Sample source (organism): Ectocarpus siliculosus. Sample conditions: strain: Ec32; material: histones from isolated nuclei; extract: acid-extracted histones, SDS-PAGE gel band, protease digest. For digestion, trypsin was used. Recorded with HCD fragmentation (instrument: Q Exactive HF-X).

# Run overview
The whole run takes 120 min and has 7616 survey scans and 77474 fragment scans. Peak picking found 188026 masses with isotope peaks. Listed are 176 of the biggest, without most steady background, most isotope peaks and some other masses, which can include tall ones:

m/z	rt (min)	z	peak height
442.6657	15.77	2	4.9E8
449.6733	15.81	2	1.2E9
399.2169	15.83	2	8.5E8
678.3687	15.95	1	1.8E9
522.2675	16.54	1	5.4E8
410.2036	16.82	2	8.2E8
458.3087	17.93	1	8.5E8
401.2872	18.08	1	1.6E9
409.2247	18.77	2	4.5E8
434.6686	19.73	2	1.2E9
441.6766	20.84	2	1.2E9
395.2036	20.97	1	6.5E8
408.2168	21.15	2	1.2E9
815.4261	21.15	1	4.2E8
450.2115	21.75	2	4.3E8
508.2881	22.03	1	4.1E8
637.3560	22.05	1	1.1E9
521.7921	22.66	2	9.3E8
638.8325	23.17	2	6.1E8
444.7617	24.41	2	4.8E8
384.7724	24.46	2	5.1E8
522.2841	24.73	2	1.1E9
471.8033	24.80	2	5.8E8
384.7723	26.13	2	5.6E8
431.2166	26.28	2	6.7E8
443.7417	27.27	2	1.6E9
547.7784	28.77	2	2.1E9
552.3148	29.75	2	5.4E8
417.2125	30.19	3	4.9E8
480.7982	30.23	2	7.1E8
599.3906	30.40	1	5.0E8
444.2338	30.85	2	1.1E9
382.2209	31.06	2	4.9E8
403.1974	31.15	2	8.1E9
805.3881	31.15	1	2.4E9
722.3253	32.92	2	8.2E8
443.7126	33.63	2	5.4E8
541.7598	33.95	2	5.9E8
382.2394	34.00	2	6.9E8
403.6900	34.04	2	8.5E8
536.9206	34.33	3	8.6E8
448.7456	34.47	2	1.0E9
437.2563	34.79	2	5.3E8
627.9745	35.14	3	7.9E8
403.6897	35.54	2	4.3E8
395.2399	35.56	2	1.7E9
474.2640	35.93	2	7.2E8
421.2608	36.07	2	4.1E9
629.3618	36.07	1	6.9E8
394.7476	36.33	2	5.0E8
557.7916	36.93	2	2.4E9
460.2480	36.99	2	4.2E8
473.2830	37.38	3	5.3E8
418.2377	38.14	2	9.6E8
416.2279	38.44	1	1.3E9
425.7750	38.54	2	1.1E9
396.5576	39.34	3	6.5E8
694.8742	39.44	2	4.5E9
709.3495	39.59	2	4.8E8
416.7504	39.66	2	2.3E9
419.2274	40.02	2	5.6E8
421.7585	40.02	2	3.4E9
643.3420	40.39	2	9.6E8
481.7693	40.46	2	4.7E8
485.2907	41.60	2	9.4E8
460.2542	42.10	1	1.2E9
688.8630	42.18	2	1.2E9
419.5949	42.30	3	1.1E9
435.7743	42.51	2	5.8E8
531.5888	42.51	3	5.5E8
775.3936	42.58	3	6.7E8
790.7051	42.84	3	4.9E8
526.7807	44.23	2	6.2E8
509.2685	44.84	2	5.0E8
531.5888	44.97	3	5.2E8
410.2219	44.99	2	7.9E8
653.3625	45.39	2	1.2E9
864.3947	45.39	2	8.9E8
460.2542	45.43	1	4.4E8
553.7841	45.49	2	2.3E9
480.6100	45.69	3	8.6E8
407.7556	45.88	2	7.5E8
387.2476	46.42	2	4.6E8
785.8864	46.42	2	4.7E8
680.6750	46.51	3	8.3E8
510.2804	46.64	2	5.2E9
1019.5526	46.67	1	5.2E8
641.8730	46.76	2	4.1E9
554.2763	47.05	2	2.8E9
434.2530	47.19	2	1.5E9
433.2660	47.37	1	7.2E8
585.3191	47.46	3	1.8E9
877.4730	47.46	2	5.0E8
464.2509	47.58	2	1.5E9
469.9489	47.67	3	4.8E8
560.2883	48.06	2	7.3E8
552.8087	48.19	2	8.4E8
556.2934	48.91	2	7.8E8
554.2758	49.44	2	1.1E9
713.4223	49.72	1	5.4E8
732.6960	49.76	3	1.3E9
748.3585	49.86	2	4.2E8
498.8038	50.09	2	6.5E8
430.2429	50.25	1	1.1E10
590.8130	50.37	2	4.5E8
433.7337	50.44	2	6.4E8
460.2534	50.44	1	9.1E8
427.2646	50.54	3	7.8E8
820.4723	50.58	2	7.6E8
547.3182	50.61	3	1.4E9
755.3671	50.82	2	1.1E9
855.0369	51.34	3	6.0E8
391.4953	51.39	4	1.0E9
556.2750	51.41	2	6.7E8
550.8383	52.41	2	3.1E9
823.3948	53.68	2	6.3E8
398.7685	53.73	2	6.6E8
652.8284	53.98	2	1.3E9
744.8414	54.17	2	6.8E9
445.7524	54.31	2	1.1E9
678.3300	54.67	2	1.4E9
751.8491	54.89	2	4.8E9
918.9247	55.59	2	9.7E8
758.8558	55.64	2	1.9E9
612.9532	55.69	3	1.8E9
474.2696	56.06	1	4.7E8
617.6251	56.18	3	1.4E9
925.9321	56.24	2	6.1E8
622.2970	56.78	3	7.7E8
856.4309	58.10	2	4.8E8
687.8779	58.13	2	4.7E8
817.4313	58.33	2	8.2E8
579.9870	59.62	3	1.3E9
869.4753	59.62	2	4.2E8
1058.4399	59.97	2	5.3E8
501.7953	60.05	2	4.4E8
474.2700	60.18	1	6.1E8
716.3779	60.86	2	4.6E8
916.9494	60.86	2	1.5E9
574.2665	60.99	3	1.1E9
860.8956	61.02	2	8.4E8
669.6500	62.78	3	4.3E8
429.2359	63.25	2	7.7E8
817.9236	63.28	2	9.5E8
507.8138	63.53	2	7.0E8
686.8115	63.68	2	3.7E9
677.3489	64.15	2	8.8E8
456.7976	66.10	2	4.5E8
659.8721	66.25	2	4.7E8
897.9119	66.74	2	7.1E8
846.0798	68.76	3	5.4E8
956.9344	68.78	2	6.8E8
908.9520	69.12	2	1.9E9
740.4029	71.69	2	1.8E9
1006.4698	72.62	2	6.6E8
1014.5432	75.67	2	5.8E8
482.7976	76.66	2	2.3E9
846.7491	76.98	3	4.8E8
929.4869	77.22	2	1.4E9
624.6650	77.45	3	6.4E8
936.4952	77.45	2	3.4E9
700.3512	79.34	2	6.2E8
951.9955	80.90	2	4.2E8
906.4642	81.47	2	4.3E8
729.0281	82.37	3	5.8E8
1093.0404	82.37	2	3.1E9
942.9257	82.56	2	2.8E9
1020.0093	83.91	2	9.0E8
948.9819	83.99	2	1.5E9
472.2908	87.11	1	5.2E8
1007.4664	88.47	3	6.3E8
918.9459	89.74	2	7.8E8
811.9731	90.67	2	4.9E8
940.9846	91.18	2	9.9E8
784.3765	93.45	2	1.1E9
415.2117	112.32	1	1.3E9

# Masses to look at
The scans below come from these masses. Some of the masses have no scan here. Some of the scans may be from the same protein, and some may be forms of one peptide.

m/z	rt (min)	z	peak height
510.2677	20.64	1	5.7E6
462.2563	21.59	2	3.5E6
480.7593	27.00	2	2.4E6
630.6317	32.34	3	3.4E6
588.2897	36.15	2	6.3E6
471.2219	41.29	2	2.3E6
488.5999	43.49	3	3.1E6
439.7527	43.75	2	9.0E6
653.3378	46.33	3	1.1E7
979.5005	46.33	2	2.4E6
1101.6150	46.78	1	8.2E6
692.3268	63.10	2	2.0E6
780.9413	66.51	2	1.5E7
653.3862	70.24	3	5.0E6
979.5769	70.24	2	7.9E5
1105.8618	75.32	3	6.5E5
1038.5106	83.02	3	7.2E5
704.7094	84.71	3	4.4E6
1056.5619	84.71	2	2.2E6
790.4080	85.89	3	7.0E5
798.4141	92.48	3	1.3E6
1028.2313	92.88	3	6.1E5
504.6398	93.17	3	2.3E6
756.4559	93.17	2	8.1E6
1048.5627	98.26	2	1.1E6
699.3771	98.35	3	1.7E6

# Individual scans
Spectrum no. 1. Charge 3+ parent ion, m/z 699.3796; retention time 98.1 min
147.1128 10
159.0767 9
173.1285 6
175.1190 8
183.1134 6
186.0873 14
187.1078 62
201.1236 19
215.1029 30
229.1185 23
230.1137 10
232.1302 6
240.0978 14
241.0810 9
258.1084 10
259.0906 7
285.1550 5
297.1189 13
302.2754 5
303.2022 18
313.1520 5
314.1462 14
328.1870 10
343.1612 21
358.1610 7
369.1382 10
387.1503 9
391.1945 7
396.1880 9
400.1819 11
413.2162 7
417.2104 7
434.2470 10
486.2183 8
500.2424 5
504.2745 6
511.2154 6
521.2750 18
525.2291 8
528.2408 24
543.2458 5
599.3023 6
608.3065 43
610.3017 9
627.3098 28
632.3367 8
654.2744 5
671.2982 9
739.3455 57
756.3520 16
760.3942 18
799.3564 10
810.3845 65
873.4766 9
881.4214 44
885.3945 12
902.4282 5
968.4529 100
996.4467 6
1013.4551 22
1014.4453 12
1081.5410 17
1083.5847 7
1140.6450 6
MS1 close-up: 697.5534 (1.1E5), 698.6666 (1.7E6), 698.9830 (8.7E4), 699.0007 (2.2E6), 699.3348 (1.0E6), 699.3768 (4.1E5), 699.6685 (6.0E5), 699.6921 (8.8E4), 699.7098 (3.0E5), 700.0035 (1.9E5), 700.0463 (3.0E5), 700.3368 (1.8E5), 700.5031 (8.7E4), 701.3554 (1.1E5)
Putative peptide: DLVLQQGAMGPLLQQLTDR - 90%
Explained peaks: 175.1190 [y(1)], 391.1945 [y(3)], 504.2745 [y(4)], 632.3367 [y(5)], 760.3942 [y(6)], 873.4766 [y(7)], 1140.6450 [y(10)], 229.1185 [b(2)], 328.1870 [b(3)], 201.1236 [a(2)]

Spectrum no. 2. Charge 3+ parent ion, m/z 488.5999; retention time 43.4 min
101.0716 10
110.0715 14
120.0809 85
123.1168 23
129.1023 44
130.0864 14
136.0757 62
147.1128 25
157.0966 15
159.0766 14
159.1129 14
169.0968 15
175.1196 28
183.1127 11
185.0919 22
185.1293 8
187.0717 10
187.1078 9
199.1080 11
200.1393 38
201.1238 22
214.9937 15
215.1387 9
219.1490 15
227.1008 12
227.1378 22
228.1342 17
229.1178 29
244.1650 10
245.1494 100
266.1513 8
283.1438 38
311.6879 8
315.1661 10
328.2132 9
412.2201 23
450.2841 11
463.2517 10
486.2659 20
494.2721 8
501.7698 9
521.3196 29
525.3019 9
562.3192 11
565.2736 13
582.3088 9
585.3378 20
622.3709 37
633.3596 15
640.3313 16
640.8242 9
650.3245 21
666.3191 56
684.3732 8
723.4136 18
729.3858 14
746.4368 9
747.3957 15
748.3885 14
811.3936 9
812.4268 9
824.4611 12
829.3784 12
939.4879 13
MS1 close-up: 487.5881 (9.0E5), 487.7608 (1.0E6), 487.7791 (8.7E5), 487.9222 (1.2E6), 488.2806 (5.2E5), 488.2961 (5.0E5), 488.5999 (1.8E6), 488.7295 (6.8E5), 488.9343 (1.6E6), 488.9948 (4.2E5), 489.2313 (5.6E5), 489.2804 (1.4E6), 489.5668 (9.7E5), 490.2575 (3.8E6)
Putative peptide: PSVQLDTTTAFRK - 99%
Explained peaks: 147.1128 [y(1)], 450.2841 [y(3)], 521.3196 [y(4)], 622.3709 [y(5)], 311.6879 [y(5)^2+], 723.4136 [y(6)], 824.4611 [y(7)], 939.4879 [y(8)], 185.0919 [b(2)], 412.2201 [b(4)], 525.3019 [b(5)], 640.3313 [b(6)], 129.1023 [y(1)-H2O], 130.0864 [y(1)-NH3], 582.3088 [y(10)-NH3^2+], 266.1513 [b(3)-H2O], 157.0966 [a(2)], 315.1661 [internal-SVQ], 101.0716 [imm. Q], 120.0809 [imm. F]

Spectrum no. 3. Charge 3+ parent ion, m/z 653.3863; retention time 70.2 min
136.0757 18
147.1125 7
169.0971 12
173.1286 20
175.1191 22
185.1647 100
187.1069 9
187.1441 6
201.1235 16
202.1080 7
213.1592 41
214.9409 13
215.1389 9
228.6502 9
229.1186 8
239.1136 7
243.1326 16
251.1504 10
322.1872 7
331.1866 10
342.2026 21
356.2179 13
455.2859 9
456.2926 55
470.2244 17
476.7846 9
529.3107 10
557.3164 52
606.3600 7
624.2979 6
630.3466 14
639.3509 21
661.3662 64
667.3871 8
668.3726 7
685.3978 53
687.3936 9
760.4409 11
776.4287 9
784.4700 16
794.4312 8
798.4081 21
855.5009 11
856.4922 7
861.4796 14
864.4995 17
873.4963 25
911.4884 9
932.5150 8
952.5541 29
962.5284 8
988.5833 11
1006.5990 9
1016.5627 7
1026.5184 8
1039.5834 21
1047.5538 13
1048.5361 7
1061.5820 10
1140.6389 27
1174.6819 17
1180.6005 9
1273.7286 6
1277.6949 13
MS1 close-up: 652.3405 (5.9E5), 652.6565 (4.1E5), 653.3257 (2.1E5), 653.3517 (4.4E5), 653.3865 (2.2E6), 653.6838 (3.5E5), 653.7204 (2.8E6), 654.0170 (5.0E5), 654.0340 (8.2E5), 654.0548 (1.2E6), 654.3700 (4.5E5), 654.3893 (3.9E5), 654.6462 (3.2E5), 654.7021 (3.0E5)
Putative peptide: LVELLIHTSPAVQTPALR - 99%
Explained peaks: 175.1191 [y(1)], 456.2926 [y(4)], 228.6502 [y(4)^2+], 685.3978 [y(6)], 784.4700 [y(7)], 855.5009 [y(8)], 952.5541 [y(9)], 476.7846 [y(9)^2+], 1039.5834 [y(10)], 1140.6389 [y(11)], 1277.6949 [y(12)], 639.3509 [y(12)^2+], 873.4963 [y(16)^2+], 213.1592 [b(2)], 342.2026 [b(3)], 455.2859 [b(4)], 1006.5990 [b(9)], 1174.6819 [b(11)], 667.3871 [y(6)-H2O], 668.3726 [y(6)-NH3], 630.3466 [y(12)-H2O^2+], 864.4995 [y(16)-H2O^2+], 988.5833 [b(9)-H2O], 185.1647 [a(2)], 169.0971 [internal-PA], 201.1235 [internal-VE-CO], 215.1389 [internal-EL-CO], 229.1186 [internal-VE], 239.1136 [internal-HT], 243.1326 [internal-EL], 251.1504 [internal-IH], 356.2179 [internal-ELL]
Another precursor seems to contribute: RETAVPSGLDATVPFLER (3+, m/z 653.35): 661.3662 [y(5)], 798.4081 [b(8)], 861.4796 [y(7)], 911.4884 [b(9)], 932.5150 [y(8)], 1026.5184 [b(10)]

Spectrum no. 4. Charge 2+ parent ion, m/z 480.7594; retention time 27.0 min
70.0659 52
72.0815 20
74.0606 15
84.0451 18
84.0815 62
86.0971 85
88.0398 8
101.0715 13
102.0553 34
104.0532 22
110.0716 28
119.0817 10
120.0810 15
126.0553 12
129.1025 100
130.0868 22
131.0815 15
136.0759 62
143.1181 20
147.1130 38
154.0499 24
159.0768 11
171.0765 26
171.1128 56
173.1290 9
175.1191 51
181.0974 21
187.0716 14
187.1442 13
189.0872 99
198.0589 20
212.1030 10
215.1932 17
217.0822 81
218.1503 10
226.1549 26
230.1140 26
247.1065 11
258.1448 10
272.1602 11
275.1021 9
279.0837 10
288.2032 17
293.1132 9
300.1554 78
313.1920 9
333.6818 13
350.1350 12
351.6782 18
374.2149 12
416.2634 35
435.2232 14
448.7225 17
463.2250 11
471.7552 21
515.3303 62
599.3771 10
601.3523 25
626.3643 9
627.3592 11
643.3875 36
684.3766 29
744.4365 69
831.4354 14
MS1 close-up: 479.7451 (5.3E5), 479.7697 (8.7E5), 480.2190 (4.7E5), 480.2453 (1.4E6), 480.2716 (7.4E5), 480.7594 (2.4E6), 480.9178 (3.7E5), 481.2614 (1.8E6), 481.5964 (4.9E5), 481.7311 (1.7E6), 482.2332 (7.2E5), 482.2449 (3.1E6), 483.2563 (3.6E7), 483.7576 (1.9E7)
Putative peptide: SETQVQIR - 99%
Explained peaks: 175.1191 [y(1)], 288.2032 [y(2)], 416.2634 [y(3)], 515.3303 [y(4)], 643.3875 [y(5)], 744.4365 [y(6)], 217.0822 [b(2)], 626.3643 [y(5)-NH3], 189.0872 [a(2)], 471.7552 [parent-H2O^2+], 72.0815 [imm. V], 74.0606 [imm. T], 84.0451 [imm. E-H2O], 86.0971 [imm. L/I], 101.0715 [imm. Q], 102.0553 [imm. E]

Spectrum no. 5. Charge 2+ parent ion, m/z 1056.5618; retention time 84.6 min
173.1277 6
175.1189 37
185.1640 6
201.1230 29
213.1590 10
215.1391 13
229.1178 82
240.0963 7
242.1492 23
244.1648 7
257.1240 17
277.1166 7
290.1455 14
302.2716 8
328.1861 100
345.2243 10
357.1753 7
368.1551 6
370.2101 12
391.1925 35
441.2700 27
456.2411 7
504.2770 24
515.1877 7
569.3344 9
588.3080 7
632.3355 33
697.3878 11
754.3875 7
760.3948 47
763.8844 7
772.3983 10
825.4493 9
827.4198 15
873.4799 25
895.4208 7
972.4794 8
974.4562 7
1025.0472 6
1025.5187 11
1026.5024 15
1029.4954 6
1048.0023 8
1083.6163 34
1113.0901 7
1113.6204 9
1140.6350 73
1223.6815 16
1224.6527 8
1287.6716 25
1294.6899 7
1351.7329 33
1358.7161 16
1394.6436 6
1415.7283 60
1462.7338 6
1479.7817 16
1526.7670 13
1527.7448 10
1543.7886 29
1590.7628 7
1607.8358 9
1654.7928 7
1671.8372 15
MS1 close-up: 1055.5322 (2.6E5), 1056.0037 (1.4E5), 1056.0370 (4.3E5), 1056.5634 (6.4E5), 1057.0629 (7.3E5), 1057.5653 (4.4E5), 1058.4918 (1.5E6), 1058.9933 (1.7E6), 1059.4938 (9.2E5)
Compared with scan 1, this peptide measures about 15.99 Da heavier. Shared peaks include scan 1's b(3), y(1), y(3), y(4), y(5), y(6), y(7) and y(10).
Putative peptide: DLVLQQGAM[Oxidation]GPLLQQLTDR - 99%
Explained peaks: 175.1189 [y(1)], 290.1455 [y(2)], 391.1925 [y(3)], 504.2770 [y(4)], 632.3355 [y(5)], 760.3948 [y(6)], 873.4799 [y(7)], 1083.6163 [y(9)], 1140.6350 [y(10)], 1287.6716 [y(11)], 1358.7161 [y(12)], 1415.7283 [y(13)], 1543.7886 [y(14)], 772.3983 [y(14)^2+], 1671.8372 [y(15)], 229.1178 [b(2)], 328.1861 [b(3)], 441.2700 [b(4)], 569.3344 [b(5)], 697.3878 [b(6)], 825.4493 [b(8)], 972.4794 [b(9)], 1029.4954 [b(10)], 1351.7329 [y(13)-CH4SO], 1479.7817 [y(14)-CH4SO], 1526.7670 [y(14)-NH3], 763.8844 [y(14)-NH3^2+], 827.4198 [y(15)-H2O^2+], 201.1230 [a(2)], 185.1640 [internal-LV-CO], 213.1590 [internal-LV], 215.1391 [internal-LT], 242.1492 [internal-LQ], 257.1240 [internal-QQ], 370.2101 [internal-LQQ]

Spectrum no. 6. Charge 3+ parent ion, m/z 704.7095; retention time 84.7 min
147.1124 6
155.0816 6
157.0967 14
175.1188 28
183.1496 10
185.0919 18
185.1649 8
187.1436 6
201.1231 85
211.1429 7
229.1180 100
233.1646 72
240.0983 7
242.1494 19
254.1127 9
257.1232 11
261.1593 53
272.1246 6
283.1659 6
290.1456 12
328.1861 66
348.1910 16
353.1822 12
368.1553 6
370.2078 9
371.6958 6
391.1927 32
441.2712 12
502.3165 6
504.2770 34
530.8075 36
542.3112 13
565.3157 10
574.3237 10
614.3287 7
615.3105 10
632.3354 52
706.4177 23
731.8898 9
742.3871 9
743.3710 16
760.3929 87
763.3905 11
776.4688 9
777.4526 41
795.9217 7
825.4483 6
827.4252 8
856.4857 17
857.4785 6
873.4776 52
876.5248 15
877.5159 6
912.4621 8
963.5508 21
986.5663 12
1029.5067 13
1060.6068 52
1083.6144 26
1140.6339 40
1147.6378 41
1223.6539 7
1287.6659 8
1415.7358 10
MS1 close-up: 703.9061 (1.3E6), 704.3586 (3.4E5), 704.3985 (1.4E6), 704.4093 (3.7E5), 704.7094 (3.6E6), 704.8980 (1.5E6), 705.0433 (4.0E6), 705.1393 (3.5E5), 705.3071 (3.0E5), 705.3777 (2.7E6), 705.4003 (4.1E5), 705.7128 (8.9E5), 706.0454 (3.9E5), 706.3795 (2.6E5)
Same neutral mass as scan 5, in a different charge state and at about the same time. Recurring here: that scan's y(4), y(5), y(6), y(7), y(9), y(10), y(11) and y(13).
Putative peptide: DLVLQQGAM[Oxidation]GPLLQQLTDR - 99%
Explained peaks: 175.1188 [y(1)], 290.1456 [y(2)], 391.1927 [y(3)], 504.2770 [y(4)], 632.3354 [y(5)], 760.3929 [y(6)], 873.4776 [y(7)], 986.5663 [y(8)], 1083.6144 [y(9)], 542.3112 [y(9)^2+], 1140.6339 [y(10)], 1287.6659 [y(11)], 1415.7358 [y(13)], 229.1180 [b(2)], 328.1861 [b(3)], 441.2712 [b(4)], 825.4483 [b(8)], 1029.5067 [b(10)], 614.3287 [y(5)-H2O], 615.3105 [y(5)-NH3], 742.3871 [y(6)-H2O], 743.3710 [y(6)-NH3], 371.6958 [y(6)-H2O^2+], 763.3905 [y(14)-H2O^2+], 827.4252 [y(15)-H2O^2+], 201.1231 [a(2)], 155.0816 [internal-GP], 183.1496 [internal-PL-CO], 211.1429 [internal-PL], 242.1494 [internal-LQ], 257.1232 [internal-QQ], 370.2078 [internal-LQQ]

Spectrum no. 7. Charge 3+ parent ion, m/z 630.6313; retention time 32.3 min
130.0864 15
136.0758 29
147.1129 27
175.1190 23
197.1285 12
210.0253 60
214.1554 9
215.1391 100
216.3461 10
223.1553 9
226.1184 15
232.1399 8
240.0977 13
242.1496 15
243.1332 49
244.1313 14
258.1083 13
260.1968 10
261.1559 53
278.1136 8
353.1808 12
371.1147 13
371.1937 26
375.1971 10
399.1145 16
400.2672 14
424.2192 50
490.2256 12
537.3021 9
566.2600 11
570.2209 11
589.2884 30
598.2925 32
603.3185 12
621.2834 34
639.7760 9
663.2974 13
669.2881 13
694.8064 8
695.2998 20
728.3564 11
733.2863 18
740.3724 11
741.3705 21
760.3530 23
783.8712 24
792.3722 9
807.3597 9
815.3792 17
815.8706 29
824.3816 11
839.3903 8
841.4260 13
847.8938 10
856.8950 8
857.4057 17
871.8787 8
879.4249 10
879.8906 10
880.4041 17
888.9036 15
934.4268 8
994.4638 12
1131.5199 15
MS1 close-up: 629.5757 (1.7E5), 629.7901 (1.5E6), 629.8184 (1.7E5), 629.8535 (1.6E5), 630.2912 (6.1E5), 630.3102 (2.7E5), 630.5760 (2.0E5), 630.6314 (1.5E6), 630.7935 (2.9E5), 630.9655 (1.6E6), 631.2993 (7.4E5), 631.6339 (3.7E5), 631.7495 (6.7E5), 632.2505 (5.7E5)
Putative peptide: IEQLQM[Oxidation]HDNNNIYNK - 99%
Explained peaks: 147.1129 [y(1)], 261.1559 [y(2)], 424.2192 [y(3)], 537.3021 [y(4)], 879.4249 [y(7)], 994.4638 [y(8)], 1131.5199 [y(9)], 566.2600 [y(9)^2+], 639.7760 [y(10)^2+], 760.3530 [y(12)^2+], 824.3816 [y(13)^2+], 888.9036 [y(14)^2+], 243.1332 [b(2)], 371.1937 [b(3)], 815.3792 [b(13)^2+], 130.0864 [y(1)-NH3], 244.1313 [y(2)-NH3], 694.8064 [y(11)-H2O^2+], 695.2998 [y(11)-NH3^2+], 728.3564 [y(12)-CH4SO^2+], 815.8706 [y(13)-NH3^2+], 879.8906 [y(14)-H2O^2+], 353.1808 [b(3)-H2O], 741.3705 [b(6)-H2O], 215.1391 [a(2)], 214.1554 [internal-QL-CO], 240.0977 [internal-EQ-H2O], 242.1496 [internal-QL], 258.1083 [internal-EQ], 278.1136 [internal-YN], 136.0758 [imm. Y]

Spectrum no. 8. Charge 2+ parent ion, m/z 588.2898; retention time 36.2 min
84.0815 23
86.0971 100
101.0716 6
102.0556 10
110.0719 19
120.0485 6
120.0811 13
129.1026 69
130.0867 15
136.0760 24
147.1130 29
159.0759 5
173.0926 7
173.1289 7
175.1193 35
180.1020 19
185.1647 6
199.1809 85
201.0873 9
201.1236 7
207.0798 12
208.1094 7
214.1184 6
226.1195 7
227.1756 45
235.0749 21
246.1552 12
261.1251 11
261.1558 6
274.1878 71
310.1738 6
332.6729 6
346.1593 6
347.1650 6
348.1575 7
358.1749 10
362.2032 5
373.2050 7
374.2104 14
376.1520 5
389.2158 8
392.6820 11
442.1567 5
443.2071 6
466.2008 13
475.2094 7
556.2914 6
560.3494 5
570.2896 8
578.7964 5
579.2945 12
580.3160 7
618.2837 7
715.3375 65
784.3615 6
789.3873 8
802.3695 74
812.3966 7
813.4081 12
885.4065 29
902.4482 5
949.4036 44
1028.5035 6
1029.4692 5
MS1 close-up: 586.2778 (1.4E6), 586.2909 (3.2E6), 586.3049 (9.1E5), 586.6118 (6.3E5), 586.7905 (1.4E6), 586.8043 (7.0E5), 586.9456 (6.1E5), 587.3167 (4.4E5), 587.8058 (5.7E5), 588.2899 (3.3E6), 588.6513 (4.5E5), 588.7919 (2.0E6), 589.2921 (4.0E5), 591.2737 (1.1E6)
Putative peptide: LLM[Oxidation]SPNDDVR - 99%
Explained peaks: 175.1193 [y(1)], 274.1878 [y(2)], 389.2158 [y(3)], 618.2837 [y(5)], 715.3375 [y(6)], 358.1749 [y(6)^2+], 802.3695 [y(7)], 949.4036 [y(8)], 475.2094 [y(8)^2+], 227.1756 [b(2)], 374.2104 [b(3)], 784.3615 [y(7)-H2O], 392.6820 [y(7)-H2O^2+], 885.4065 [y(8)-CH4SO], 443.2071 [y(8)-CH4SO^2+], 466.2008 [y(8)-H2O^2+], 199.1809 [a(2)], 556.2914 [parent-CH4SO^2+], 207.0798 [internal-M[Oxidation]S-CO], 235.0749 [internal-M[Oxidation]S], 261.1251 [internal-LM[Oxidation]], 348.1575 [internal-LM[Oxidation]S], 442.1567 [internal-PNDD], 86.0971 [imm. L/I]

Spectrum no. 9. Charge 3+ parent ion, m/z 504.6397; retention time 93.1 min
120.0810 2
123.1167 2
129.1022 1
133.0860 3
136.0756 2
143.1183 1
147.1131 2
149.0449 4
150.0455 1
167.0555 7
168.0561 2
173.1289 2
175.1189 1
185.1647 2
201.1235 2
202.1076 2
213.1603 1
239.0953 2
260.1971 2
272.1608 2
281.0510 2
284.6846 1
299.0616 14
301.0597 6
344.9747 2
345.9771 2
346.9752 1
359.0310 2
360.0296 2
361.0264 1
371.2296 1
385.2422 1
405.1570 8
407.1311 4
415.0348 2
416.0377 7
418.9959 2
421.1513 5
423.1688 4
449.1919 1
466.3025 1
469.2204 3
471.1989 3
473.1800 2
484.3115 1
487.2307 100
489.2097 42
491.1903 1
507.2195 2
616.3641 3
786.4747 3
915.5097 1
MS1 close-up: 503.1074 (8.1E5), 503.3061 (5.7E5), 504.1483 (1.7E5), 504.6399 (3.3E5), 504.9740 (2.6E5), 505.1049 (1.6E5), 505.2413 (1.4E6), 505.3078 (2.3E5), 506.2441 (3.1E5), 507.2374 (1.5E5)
Putative peptide: IVTVALEGLENILK - 90%
Explained peaks: 147.1131 [y(1)], 260.1971 [y(2)], 616.3641 [y(5)], 786.4747 [y(7)], 915.5097 [y(8)], 213.1603 [b(2)], 484.3115 [b(5)], 129.1022 [y(1)-H2O], 466.3025 [b(5)-H2O], 185.1647 [a(2)]

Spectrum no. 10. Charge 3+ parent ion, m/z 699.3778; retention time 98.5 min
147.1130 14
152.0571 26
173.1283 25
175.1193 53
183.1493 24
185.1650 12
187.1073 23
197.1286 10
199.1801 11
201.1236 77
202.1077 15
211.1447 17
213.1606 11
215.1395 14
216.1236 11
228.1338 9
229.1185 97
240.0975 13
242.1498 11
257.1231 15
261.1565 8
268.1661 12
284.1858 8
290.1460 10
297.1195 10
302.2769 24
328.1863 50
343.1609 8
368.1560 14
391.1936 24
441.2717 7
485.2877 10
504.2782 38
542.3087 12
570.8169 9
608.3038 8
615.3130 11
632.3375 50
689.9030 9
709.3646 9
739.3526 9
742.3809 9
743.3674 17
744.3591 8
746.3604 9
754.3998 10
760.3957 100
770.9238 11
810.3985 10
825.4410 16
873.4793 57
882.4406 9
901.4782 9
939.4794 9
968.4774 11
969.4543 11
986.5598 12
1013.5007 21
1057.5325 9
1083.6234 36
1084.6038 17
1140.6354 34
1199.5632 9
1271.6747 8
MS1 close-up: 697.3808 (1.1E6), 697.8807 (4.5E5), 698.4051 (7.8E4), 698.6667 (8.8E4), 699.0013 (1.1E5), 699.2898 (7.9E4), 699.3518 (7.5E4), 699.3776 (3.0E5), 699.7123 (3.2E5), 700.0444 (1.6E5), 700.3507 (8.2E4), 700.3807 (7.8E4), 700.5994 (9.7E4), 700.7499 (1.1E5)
Same precursor as scan 1 and at about the same time. Shared peaks include that scan's b(3), y(1), y(3), y(4), y(5), y(6), y(7) and y(10).
Putative peptide: DLVLQQGAMGPLLQQLTDR - 99%
Explained peaks: 175.1193 [y(1)], 290.1460 [y(2)], 391.1936 [y(3)], 504.2782 [y(4)], 632.3375 [y(5)], 760.3957 [y(6)], 873.4793 [y(7)], 986.5598 [y(8)], 1083.6234 [y(9)], 542.3087 [y(9)^2+], 1140.6354 [y(10)], 570.8169 [y(10)^2+], 1271.6747 [y(11)], 229.1185 [b(2)], 328.1863 [b(3)], 441.2717 [b(4)], 754.3998 [b(7)], 825.4410 [b(8)], 1013.5007 [b(10)], 615.3130 [y(5)-NH3], 742.3809 [y(6)-H2O], 743.3674 [y(6)-NH3], 201.1236 [a(2)], 183.1493 [internal-PL-CO], 185.1650 [internal-LV-CO], 197.1286 [internal-LT-H2O], 211.1447 [internal-PL], 213.1606 [internal-LV], 215.1395 [internal-LT], 242.1498 [internal-LQ], 257.1231 [internal-QQ], 268.1661 [internal-GPL]

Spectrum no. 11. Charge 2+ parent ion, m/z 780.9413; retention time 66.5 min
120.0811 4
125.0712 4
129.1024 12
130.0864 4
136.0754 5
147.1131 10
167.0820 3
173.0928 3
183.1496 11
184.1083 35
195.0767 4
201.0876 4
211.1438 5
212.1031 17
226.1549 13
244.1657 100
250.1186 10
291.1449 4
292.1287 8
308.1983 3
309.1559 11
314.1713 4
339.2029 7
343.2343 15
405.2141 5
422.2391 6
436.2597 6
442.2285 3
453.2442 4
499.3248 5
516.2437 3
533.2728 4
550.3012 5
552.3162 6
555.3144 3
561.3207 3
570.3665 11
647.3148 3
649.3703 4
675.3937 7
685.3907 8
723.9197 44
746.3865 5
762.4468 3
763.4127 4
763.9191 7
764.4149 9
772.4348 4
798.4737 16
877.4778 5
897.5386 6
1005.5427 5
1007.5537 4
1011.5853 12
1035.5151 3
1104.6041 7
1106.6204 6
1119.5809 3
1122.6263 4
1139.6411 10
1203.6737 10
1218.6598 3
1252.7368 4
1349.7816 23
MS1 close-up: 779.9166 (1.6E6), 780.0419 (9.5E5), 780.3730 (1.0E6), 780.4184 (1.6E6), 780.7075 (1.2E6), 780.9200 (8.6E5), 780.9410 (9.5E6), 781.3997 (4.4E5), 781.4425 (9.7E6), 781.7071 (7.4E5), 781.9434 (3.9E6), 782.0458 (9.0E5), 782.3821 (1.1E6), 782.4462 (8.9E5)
Putative peptide: NPPIQNVIDAGVVPK - 99%
Explained peaks: 147.1131 [y(1)], 244.1657 [y(2)], 343.2343 [y(3)], 499.3248 [y(5)], 570.3665 [y(6)], 685.3907 [y(7)], 798.4737 [y(8)], 897.5386 [y(9)], 1011.5853 [y(10)], 1139.6411 [y(11)], 1252.7368 [y(12)], 1349.7816 [y(13)], 675.3937 [y(13)^2+], 723.9197 [y(14)^2+], 212.1031 [b(2)], 309.1559 [b(3)], 422.2391 [b(4)], 550.3012 [b(5)], 763.4127 [b(7)], 1119.5809 [b(11)], 1218.6598 [b(12)], 129.1024 [y(1)-H2O], 130.0864 [y(1)-NH3], 226.1549 [y(2)-H2O], 1122.6263 [y(11)-NH3], 561.3207 [y(11)-H2O^2+], 195.0767 [b(2)-NH3], 291.1449 [b(3)-H2O], 292.1287 [b(3)-NH3], 405.2141 [b(4)-NH3], 533.2728 [b(5)-NH3], 647.3148 [b(6)-NH3], 746.3865 [b(7)-NH3], 184.1083 [a(2)], 772.4348 [parent-NH3^2+], 183.1496 [internal-PI-CO], 211.1438 [internal-PI], 308.1983 [internal-PPI], 339.2029 [internal-PIQ], 436.2597 [internal-PPIQ], 442.2285 [internal-NVID], 453.2442 [internal-PIQN], 552.3162 [internal-PIQNV], 649.3703 [internal-PPIQNV]

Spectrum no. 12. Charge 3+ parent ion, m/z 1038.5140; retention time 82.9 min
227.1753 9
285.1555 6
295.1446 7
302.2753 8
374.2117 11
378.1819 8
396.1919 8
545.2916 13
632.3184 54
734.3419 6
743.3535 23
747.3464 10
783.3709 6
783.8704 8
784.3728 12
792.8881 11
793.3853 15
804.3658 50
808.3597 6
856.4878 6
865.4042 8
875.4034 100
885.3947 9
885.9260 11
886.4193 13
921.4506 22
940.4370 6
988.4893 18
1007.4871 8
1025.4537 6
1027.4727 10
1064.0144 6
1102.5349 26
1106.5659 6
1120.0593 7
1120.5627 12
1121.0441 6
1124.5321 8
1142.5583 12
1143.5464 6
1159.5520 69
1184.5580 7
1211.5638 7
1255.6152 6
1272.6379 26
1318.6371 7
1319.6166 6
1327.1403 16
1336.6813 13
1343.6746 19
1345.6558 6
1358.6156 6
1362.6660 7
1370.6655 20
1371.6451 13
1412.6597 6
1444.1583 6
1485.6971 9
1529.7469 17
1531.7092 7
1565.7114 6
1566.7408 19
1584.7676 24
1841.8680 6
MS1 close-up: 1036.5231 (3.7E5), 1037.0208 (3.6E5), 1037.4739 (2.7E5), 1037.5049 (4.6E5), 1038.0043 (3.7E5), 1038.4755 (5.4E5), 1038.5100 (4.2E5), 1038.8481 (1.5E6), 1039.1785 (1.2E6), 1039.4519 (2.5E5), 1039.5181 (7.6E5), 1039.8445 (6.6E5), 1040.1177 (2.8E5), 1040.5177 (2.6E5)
Compared with scan 8, the neutral mass is about 1937.96 Da heavier. Shared peaks include that scan's b(2) and b(3). Moved by the same mass, divided by the ion's charge: scan 8's y(6)^2+ to 1327.1403 (y(24)^2+ here).
Putative peptide: LLM[Oxidation]SPNDDVREQAVWALGNIAGDSPVC[Carbamidomethyl]R[Methyl] - 85%
Explained peaks: 545.2916 [y(4)], 632.3184 [y(5)], 747.3464 [y(6)], 804.3658 [y(7)], 875.4034 [y(8)], 988.4893 [y(9)], 1102.5349 [y(10)], 1159.5520 [y(11)], 1272.6379 [y(12)], 1343.6746 [y(13)], 1529.7469 [y(14)], 1106.5659 [y(20)^2+], 1327.1403 [y(24)^2+], 1370.6655 [y(25)^2+], 227.1753 [b(2)], 374.2117 [b(3)], 1485.6971 [b(13)], 743.3535 [b(13)^2+], 1584.7676 [b(14)], 792.8881 [b(14)^2+], 885.9260 [b(15)^2+], 1841.8680 [b(16)], 921.4506 [b(16)^2+], 1120.0593 [b(20)^2+], 1255.6152 [y(12)-NH3], 1318.6371 [y(24)-NH3^2+], 734.3419 [b(13)-H2O^2+], 1566.7408 [b(14)-H2O], 784.3728 [b(14)-NH3^2+], 285.1555 [internal-LGN], 793.3853 [b(14)^2+ isotope], 1120.5627 [b(20)^2+ isotope]

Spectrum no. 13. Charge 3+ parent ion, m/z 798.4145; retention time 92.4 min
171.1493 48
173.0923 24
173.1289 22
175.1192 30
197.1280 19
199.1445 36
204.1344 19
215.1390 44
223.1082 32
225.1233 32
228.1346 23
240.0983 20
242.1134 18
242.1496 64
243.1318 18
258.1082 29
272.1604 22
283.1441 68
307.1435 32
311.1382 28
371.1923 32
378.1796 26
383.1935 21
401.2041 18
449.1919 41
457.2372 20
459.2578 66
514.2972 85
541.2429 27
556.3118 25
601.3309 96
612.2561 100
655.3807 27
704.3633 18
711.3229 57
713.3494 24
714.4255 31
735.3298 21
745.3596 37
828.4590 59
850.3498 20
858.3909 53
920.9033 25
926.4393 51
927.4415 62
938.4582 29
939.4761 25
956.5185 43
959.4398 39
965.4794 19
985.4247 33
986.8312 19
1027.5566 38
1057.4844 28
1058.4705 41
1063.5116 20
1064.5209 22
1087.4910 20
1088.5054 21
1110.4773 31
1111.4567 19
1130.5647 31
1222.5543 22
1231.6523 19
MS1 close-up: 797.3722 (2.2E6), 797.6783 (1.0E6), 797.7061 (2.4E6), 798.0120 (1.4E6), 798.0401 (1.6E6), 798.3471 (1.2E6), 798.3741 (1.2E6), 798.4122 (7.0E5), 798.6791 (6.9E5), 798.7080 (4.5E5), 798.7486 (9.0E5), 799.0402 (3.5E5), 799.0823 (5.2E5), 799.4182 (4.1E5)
Putative peptide: unidentified
A peptide near this m/z would explain some peaks: INTDYQDLEQLMGSIQYAC[Carbamidomethyl]K (3+, m/z 797.37): 228.1346 [b(2)], 307.1435 [y(2)], 378.1796 [y(3)], 541.2429 [y(4)], 735.3298 [b(6)], 926.4393 [y(8)], 1057.4844 [y(9)]

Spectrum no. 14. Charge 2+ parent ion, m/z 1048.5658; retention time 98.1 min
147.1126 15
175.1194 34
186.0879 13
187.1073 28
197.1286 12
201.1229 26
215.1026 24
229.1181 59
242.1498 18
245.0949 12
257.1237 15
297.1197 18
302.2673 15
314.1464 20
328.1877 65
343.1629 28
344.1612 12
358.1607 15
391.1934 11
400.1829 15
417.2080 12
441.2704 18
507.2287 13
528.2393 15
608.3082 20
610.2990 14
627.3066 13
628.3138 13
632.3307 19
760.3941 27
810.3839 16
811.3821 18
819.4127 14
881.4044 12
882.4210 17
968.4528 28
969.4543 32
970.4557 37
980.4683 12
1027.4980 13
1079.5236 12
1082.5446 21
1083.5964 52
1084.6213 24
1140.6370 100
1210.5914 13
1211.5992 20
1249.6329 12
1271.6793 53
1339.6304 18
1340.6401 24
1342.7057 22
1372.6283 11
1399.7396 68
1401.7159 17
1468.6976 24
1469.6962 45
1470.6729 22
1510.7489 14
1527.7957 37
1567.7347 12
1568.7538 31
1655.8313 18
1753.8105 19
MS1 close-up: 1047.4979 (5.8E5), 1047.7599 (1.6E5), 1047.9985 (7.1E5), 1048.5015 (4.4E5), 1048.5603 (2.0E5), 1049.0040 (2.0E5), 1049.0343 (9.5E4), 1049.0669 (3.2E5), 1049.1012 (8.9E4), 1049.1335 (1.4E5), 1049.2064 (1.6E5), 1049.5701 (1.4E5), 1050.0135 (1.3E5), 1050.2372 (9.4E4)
Same neutral mass as scan 1, at another charge and at about the same time. The peaks in common include that scan's b(2), b(3), y(1), y(3), y(5), y(6) and y(10).
Putative peptide: DLVLQQGAMGPLLQQLTDR - 99%
Explained peaks: 175.1194 [y(1)], 391.1934 [y(3)], 632.3307 [y(5)], 760.3941 [y(6)], 1140.6370 [y(10)], 1271.6793 [y(11)], 1342.7057 [y(12)], 1399.7396 [y(13)], 1527.7957 [y(14)], 1655.8313 [y(15)], 229.1181 [b(2)], 328.1877 [b(3)], 441.2704 [b(4)], 1510.7489 [y(14)-NH3], 819.4127 [y(15)-H2O^2+], 201.1229 [a(2)], 186.0879 [internal-QG], 242.1498 [internal-LQ], 257.1237 [internal-QQ], 314.1464 [internal-QQG]

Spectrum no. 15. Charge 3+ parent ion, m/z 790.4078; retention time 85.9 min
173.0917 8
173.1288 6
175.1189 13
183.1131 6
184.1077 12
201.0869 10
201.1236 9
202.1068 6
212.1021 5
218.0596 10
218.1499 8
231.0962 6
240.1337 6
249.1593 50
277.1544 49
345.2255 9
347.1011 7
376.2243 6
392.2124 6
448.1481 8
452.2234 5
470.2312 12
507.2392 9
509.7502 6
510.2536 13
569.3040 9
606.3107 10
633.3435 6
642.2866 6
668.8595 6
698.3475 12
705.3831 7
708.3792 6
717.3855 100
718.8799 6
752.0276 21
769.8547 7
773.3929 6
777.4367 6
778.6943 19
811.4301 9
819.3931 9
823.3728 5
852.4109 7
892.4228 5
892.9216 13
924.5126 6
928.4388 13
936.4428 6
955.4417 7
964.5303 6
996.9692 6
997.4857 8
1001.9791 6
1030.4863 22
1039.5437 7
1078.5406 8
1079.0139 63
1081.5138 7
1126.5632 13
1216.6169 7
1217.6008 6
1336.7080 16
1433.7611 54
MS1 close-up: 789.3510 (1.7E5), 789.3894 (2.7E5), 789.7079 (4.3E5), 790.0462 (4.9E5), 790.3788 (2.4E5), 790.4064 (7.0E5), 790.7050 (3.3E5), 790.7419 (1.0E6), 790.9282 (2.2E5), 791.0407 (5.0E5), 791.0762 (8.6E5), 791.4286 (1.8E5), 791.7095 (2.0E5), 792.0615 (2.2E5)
Putative peptide: YLVTEGC[Carbamidomethyl]IPPLSDLLEVHDAK - 99%
Explained peaks: 218.1499 [y(2)], 470.2312 [y(4)], 569.3040 [y(5)], 698.3475 [y(6)], 811.4301 [y(7)], 924.5126 [y(8)], 1039.5437 [y(9)], 1126.5632 [y(10)], 1336.7080 [y(12)], 668.8595 [y(12)^2+], 1433.7611 [y(13)], 717.3855 [y(13)^2+], 997.4857 [y(18)^2+], 277.1544 [b(2)], 376.2243 [b(3)], 606.3107 [b(5)], 823.3728 [b(7)], 936.4428 [b(8)], 201.1236 [y(2)-NH3], 452.2234 [y(4)-H2O], 708.3792 [y(13)-H2O^2+], 249.1593 [a(2)], 218.0596 [internal-GC[Carbamidomethyl]], 231.0962 [internal-TE], 347.1011 [internal-EGC[Carbamidomethyl]], 448.1481 [internal-TEGC[Carbamidomethyl]], 510.2536 [internal-PPLSD]

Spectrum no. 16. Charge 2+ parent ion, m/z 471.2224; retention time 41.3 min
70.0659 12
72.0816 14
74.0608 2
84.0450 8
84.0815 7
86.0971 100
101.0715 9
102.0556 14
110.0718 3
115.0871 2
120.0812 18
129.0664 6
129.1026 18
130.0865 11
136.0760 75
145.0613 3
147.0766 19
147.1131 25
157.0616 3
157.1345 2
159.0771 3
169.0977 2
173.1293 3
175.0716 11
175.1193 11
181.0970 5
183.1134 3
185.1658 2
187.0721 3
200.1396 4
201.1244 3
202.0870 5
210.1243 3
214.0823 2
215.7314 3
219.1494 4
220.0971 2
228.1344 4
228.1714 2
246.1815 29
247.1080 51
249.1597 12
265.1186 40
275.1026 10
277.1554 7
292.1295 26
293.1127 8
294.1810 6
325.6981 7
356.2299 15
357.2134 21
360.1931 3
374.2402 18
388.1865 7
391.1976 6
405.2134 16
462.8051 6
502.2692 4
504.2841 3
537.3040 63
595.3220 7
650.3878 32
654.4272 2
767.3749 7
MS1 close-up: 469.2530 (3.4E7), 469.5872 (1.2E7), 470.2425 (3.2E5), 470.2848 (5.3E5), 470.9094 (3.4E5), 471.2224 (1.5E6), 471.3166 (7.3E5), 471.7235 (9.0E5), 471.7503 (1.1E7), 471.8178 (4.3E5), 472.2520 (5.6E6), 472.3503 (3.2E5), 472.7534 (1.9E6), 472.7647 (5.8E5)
Putative peptide: SSGDGPFFK - 70%
Explained peaks: 147.1131 [y(1)], 294.1810 [y(2)], 595.3220 [y(5)], 767.3749 [y(7)], 175.0716 [b(2)], 129.1026 [y(1)-H2O], 130.0865 [y(1)-NH3], 277.1554 [y(2)-NH3], 157.0616 [b(2)-H2O], 214.0823 [b(3)-H2O], 147.0766 [a(2)], 70.0659 [imm. P], 84.0815 [imm. K-NH3], 120.0812 [imm. F]

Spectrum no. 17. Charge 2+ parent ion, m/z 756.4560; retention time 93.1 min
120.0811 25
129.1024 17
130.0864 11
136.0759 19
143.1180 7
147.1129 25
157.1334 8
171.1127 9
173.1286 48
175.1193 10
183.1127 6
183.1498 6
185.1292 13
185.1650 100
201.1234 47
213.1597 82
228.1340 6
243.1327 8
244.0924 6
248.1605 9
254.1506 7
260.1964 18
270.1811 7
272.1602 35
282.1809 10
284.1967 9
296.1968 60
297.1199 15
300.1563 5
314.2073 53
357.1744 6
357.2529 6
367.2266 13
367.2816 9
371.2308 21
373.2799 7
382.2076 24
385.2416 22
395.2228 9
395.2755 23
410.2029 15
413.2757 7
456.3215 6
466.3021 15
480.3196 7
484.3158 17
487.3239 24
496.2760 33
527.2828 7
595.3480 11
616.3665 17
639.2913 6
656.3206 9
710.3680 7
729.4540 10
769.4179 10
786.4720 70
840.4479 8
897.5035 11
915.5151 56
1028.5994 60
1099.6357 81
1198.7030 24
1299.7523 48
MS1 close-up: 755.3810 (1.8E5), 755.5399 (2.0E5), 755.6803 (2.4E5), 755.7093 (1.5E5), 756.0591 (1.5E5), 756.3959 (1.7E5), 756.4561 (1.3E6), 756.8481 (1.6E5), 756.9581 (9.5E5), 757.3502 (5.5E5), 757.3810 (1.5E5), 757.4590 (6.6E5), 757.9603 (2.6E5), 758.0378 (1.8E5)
The same neutral mass as scan 9, in a different charge state and at about the same time. Recurring here: scan 9's b(2), b(5), y(1), y(2), y(5), y(7) and y(8).
Putative peptide: IVTVALEGLENILK - 99%
Explained peaks: 147.1129 [y(1)], 260.1964 [y(2)], 373.2799 [y(3)], 487.3239 [y(4)], 616.3665 [y(5)], 729.4540 [y(6)], 786.4720 [y(7)], 915.5151 [y(8)], 1028.5994 [y(9)], 1099.6357 [y(10)], 1198.7030 [y(11)], 1299.7523 [y(12)], 213.1597 [b(2)], 314.2073 [b(3)], 413.2757 [b(4)], 484.3158 [b(5)], 129.1024 [y(1)-H2O], 130.0864 [y(1)-NH3], 897.5035 [y(8)-H2O], 296.1968 [b(3)-H2O], 466.3021 [b(5)-H2O], 185.1650 [a(2)], 456.3215 [a(5)], 143.1180 [internal-VA-CO], 157.1334 [internal-AL-CO], 171.1127 [internal-VA], 173.1286 [internal-VT-CO], 183.1127 [internal-VT-H2O], 185.1292 [internal-AL], 201.1234 [internal-VT], 228.1340 [internal-NI], 243.1327 [internal-LE], 244.0924 [internal-EN], 254.1506 [internal-TVA-H2O], 272.1602 [internal-TVA], 284.1967 [internal-VAL], 300.1563 [internal-LEG], 357.1744 [internal-LEN], 371.2308 [internal-VTVA], 385.2416 [internal-TVAL]

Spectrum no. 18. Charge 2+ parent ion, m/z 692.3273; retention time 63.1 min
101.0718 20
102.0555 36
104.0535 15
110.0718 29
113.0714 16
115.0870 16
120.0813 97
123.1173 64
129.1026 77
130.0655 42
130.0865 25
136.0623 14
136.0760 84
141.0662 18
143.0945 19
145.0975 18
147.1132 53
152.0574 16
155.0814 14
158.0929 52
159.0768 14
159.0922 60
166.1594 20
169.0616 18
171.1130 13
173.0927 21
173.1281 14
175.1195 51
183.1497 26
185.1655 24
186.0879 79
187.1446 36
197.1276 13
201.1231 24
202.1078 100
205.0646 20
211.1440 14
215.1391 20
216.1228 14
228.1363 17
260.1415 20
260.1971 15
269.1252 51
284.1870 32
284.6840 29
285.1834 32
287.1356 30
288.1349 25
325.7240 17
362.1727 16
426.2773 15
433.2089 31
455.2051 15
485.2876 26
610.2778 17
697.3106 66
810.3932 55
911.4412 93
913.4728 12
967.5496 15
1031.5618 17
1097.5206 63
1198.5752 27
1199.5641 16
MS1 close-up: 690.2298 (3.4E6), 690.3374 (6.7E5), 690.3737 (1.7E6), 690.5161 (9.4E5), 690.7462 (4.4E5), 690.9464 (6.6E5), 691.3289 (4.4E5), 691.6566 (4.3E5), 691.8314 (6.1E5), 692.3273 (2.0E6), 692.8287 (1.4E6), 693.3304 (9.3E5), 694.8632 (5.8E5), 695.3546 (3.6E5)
Putative peptide: NATWTLSNFC[Propionamide]R - 70%
Explained peaks: 175.1195 [y(1)], 610.2778 [y(4)], 697.3106 [y(5)], 810.3932 [y(6)], 911.4412 [y(7)], 1097.5206 [y(8)], 1198.5752 [y(9)], 186.0879 [b(2)], 287.1356 [b(3)], 169.0616 [b(2)-NH3], 269.1252 [b(3)-H2O], 455.2051 [b(4)-H2O], 158.0929 [a(2)], 120.0813 [imm. F], 159.0922 [imm. W]

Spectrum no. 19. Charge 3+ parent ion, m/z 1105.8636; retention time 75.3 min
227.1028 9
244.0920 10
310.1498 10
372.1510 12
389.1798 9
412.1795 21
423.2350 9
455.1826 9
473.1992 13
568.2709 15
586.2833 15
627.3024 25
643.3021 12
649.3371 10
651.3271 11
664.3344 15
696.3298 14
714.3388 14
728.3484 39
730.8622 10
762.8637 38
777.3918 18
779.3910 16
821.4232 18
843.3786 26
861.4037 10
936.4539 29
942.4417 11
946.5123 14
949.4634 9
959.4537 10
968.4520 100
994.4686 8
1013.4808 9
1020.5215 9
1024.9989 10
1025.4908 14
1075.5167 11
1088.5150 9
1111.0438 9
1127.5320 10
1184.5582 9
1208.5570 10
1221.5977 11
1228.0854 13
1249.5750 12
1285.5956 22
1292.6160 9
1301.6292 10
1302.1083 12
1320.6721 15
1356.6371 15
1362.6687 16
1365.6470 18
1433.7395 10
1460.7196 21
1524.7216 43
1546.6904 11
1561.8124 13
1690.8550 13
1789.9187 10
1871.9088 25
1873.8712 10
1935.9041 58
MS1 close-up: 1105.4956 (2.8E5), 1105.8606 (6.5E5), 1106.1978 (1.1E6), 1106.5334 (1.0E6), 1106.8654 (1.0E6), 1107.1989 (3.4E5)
Putative peptide: GAAGDTLGAFSFATIPEGGAPAAGTNAVDTPAHM[Oxidation]R - 99%
Explained peaks: 627.3024 [y(5)], 728.3484 [y(6)], 843.3786 [y(7)], 942.4417 [y(8)], 1013.4808 [y(9)], 1127.5320 [y(10)], 1285.5956 [y(12)], 1356.6371 [y(13)], 1524.7216 [y(15)], 762.8637 [y(15)^2+], 1935.9041 [y(20)], 968.4520 [y(20)^2+], 1024.9989 [y(21)^2+], 1075.5167 [y(22)^2+], 1111.0438 [y(23)^2+], 1184.5582 [y(24)^2+], 1228.0854 [y(25)^2+], 1301.6292 [y(26)^2+], 1365.6470 [y(28)^2+], 372.1510 [b(5)], 473.1992 [b(6)], 586.2833 [b(7)], 643.3021 [b(8)], 714.3388 [b(9)], 861.4037 [b(10)], 1221.5977 [y(12)-CH4SO], 1460.7196 [y(15)-CH4SO], 730.8622 [y(15)-CH4SO^2+], 1871.9088 [y(20)-CH4SO], 936.4539 [y(20)-CH4SO^2+], 959.4537 [y(20)-H2O^2+], 1292.6160 [y(26)-H2O^2+], 455.1826 [b(6)-H2O], 568.2709 [b(7)-H2O], 696.3298 [b(9)-H2O], 1249.5750 [b(14)-H2O], 1362.6687 [b(15)-H2O], 227.1028 [internal-PE], 244.0920 [internal-AGD], 412.1795 [internal-PEGGA]

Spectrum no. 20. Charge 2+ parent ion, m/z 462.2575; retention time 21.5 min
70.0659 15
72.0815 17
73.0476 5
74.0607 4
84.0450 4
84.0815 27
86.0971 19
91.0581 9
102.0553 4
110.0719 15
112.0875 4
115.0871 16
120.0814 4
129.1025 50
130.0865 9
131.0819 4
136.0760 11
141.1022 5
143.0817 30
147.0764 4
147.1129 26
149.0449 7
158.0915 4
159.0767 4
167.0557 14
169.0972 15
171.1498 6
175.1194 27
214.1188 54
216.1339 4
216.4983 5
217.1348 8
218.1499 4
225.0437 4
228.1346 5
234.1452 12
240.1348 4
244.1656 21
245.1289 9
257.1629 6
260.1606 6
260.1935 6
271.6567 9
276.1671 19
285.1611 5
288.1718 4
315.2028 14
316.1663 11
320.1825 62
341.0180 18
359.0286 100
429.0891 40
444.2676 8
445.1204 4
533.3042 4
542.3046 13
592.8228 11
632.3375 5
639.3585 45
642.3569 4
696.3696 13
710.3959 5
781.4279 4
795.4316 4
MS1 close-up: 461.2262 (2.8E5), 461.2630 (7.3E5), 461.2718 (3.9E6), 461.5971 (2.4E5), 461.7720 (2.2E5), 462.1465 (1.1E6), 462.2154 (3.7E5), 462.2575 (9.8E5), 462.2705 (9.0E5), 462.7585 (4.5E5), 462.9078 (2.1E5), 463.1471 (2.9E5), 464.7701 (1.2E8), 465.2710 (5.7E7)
Putative peptide: AAAAPPQAAR - 80%
Explained peaks: 175.1194 [y(1)], 542.3046 [y(5)], 271.6567 [y(5)^2+], 639.3585 [y(6)], 320.1825 [y(6)^2+], 710.3959 [y(7)], 781.4279 [y(8)], 143.0817 [b(2)], 214.1188 [b(3)], 158.0915 [y(1)-NH3], 115.0871 [a(2)], 240.1348 [internal-AAP], 70.0659 [imm. P], 84.0450 [imm. Q-NH3], 112.0875 [imm. R-NH3]

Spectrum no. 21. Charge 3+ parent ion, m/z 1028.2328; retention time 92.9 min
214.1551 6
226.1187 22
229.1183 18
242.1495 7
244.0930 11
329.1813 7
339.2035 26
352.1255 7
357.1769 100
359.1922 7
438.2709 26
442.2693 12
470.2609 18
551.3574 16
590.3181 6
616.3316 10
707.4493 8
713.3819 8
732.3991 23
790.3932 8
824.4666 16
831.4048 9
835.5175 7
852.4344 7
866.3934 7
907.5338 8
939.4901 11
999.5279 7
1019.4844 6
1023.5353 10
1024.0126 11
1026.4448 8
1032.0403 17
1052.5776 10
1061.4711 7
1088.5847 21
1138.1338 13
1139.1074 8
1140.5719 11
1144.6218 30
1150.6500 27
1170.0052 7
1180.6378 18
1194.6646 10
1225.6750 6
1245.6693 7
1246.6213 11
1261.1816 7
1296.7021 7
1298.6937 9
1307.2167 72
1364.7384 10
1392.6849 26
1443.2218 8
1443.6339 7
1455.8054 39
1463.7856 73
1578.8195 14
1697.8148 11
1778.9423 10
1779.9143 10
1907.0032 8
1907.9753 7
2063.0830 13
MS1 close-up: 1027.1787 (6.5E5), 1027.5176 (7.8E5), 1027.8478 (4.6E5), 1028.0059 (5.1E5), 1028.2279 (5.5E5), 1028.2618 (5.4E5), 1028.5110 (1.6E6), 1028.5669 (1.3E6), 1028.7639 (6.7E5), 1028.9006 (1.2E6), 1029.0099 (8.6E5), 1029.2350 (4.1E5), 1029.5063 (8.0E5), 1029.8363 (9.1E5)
Putative peptide: LDQLPQLVIGVQSLDPSVQLDTTTAFRK - 99%
Explained peaks: 824.4666 [y(7)], 939.4901 [y(8)], 1052.5776 [y(9)], 1180.6378 [y(10)], 1463.7856 [y(13)], 732.3991 [y(13)^2+], 1578.8195 [y(14)], 1778.9423 [y(16)], 1907.0032 [y(17)], 2063.0830 [y(19)], 1032.0403 [y(19)^2+], 1088.5847 [y(20)^2+], 1138.1338 [y(21)^2+], 1194.6646 [y(22)^2+], 1307.2167 [y(24)^2+], 229.1183 [b(2)], 357.1769 [b(3)], 470.2609 [b(4)], 907.5338 [b(8)], 1023.5353 [y(19)-NH3^2+], 1298.6937 [y(24)-NH3^2+], 329.1813 [a(3)], 442.2693 [a(4)], 214.1551 [internal-QL-CO], 226.1187 [internal-PQ], 242.1495 [internal-QL], 244.0930 [internal-DQ], 339.2035 [internal-QLP], 438.2709 [internal-PQLV], 551.3574 [internal-PQLVI]

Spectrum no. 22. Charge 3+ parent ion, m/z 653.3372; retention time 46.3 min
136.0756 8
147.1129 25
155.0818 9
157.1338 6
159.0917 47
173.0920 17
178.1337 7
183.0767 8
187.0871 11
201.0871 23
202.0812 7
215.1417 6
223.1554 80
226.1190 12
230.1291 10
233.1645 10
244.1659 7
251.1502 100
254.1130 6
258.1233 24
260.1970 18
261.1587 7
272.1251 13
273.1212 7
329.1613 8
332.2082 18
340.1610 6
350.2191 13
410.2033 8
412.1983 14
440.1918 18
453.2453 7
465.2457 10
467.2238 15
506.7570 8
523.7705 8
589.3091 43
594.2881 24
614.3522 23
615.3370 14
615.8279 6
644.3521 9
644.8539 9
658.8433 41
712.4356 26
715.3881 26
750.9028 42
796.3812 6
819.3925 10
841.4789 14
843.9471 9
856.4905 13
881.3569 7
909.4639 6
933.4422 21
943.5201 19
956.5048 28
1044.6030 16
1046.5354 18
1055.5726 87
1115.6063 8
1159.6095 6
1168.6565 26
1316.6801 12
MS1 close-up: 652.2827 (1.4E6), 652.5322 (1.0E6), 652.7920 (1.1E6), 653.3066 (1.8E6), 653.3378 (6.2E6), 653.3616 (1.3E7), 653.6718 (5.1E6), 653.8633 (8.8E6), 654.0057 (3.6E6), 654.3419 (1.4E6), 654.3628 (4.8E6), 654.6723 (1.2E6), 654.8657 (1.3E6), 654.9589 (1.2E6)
Putative peptide: EAAWAISNATSGGKPEQIK - 99%
Explained peaks: 147.1129 [y(1)], 260.1970 [y(2)], 614.3522 [y(5)], 856.4905 [y(8)], 943.5201 [y(9)], 1115.6063 [y(11)], 1316.6801 [y(13)], 658.8433 [y(13)^2+], 715.3881 [y(14)^2+], 750.9028 [y(15)^2+], 843.9471 [y(16)^2+], 201.0871 [b(2)], 272.1251 [b(3)], 183.0767 [b(2)-H2O], 254.1130 [b(3)-H2O], 440.1918 [b(4)-H2O], 173.0920 [a(2)], 202.0812 [internal-SGG], 273.1212 [internal-SNA], 329.1613 [internal-AAW], 159.0917 [imm. W]
Another precursor seems to contribute: HLVDEPQNLIK (2+, m/z 653.36): 251.1502 [b(2)], 350.2191 [b(3)], 465.2457 [b(4)], 594.2881 [b(5)], 712.4356 [y(6)], 841.4789 [y(7)], 933.4422 [b(8)], 956.5048 [y(8)], 1055.5726 [y(9)], 1159.6095 [b(10)], 1168.6565 [y(10)]

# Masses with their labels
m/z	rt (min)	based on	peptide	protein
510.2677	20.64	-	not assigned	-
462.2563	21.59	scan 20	AAAAPPQAAR (uncertain)	Neural cell expressed, developmentally down-regulated 4-like, isoform CRA_e (D8LMI9), if the peptide is right
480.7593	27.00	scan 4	SETQVQIR	Importin subunit alpha (D8LJF5)
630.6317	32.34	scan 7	IEQLQM[Oxidation]HDNNNIYNK	Importin subunit alpha (D8LJF5)
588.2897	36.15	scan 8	LLM[Oxidation]SPNDDVR	Importin subunit alpha (D8LJF5)
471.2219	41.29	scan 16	SSGDGPFFK (uncertain)	Neural cell expressed, developmentally down-regulated 4-like, isoform CRA_e (D8LMI9), if the peptide is right
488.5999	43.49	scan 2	PSVQLDTTTAFRK	Importin subunit alpha (D8LJF5)
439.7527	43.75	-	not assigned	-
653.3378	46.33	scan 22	EAAWAISNATSGGKPEQIK	Importin subunit alpha (D8LJF5)
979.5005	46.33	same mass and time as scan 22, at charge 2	EAAWAISNATSGGKPEQIK	Importin subunit alpha (D8LJF5)
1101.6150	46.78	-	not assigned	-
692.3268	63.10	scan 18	NATWTLSNFC[Propionamide]R (uncertain)	Importin subunit alpha (D8LJF5), if the peptide is right
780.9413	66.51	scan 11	NPPIQNVIDAGVVPK	Importin subunit alpha (D8LJF5)
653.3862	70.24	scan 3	LVELLIHTSPAVQTPALR	Importin subunit alpha (D8LJF5)
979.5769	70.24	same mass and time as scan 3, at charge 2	LVELLIHTSPAVQTPALR	Importin subunit alpha (D8LJF5)
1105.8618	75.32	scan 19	GAAGDTLGAFSFATIPEGGAPAAGTNAVDTPAHM[Oxidation]R	Importin subunit alpha (D8LJF5)
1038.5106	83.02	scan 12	LLM[Oxidation]SPNDDVREQAVWALGNIAGDSPVC[Carbamidomethyl]R[Methyl]	Importin subunit alpha (D8LJF5)
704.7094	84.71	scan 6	DLVLQQGAM[Oxidation]GPLLQQLTDR	Importin subunit alpha (D8LJF5)
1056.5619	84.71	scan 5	DLVLQQGAM[Oxidation]GPLLQQLTDR	Importin subunit alpha (D8LJF5)
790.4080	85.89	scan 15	YLVTEGC[Carbamidomethyl]IPPLSDLLEVHDAK	Importin subunit alpha (D8LJF5)
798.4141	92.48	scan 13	not assigned	-
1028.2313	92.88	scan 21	LDQLPQLVIGVQSLDPSVQLDTTTAFRK	Importin subunit alpha (D8LJF5)
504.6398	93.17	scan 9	IVTVALEGLENILK	Importin subunit alpha (D8LJF5)
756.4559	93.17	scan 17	IVTVALEGLENILK	Importin subunit alpha (D8LJF5)
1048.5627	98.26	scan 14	DLVLQQGAMGPLLQQLTDR	Importin subunit alpha (D8LJF5)
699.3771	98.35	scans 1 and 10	DLVLQQGAMGPLLQQLTDR	Importin subunit alpha (D8LJF5)

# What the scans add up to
- Scans 1, 2, 3, 4, 5, 6, 7, 8, 9, 10, 11, 12, 14, 15, 17, 19, 21 and 22: 13 peptides of Importin subunit alpha (Esi_0254_0021, D8LJF5). These scans cover residues 31-38, 53-115, 122-136, 183-229, 306-323, 404-457 and 486-500 of its 556 residues. Scan 18 may belong here too.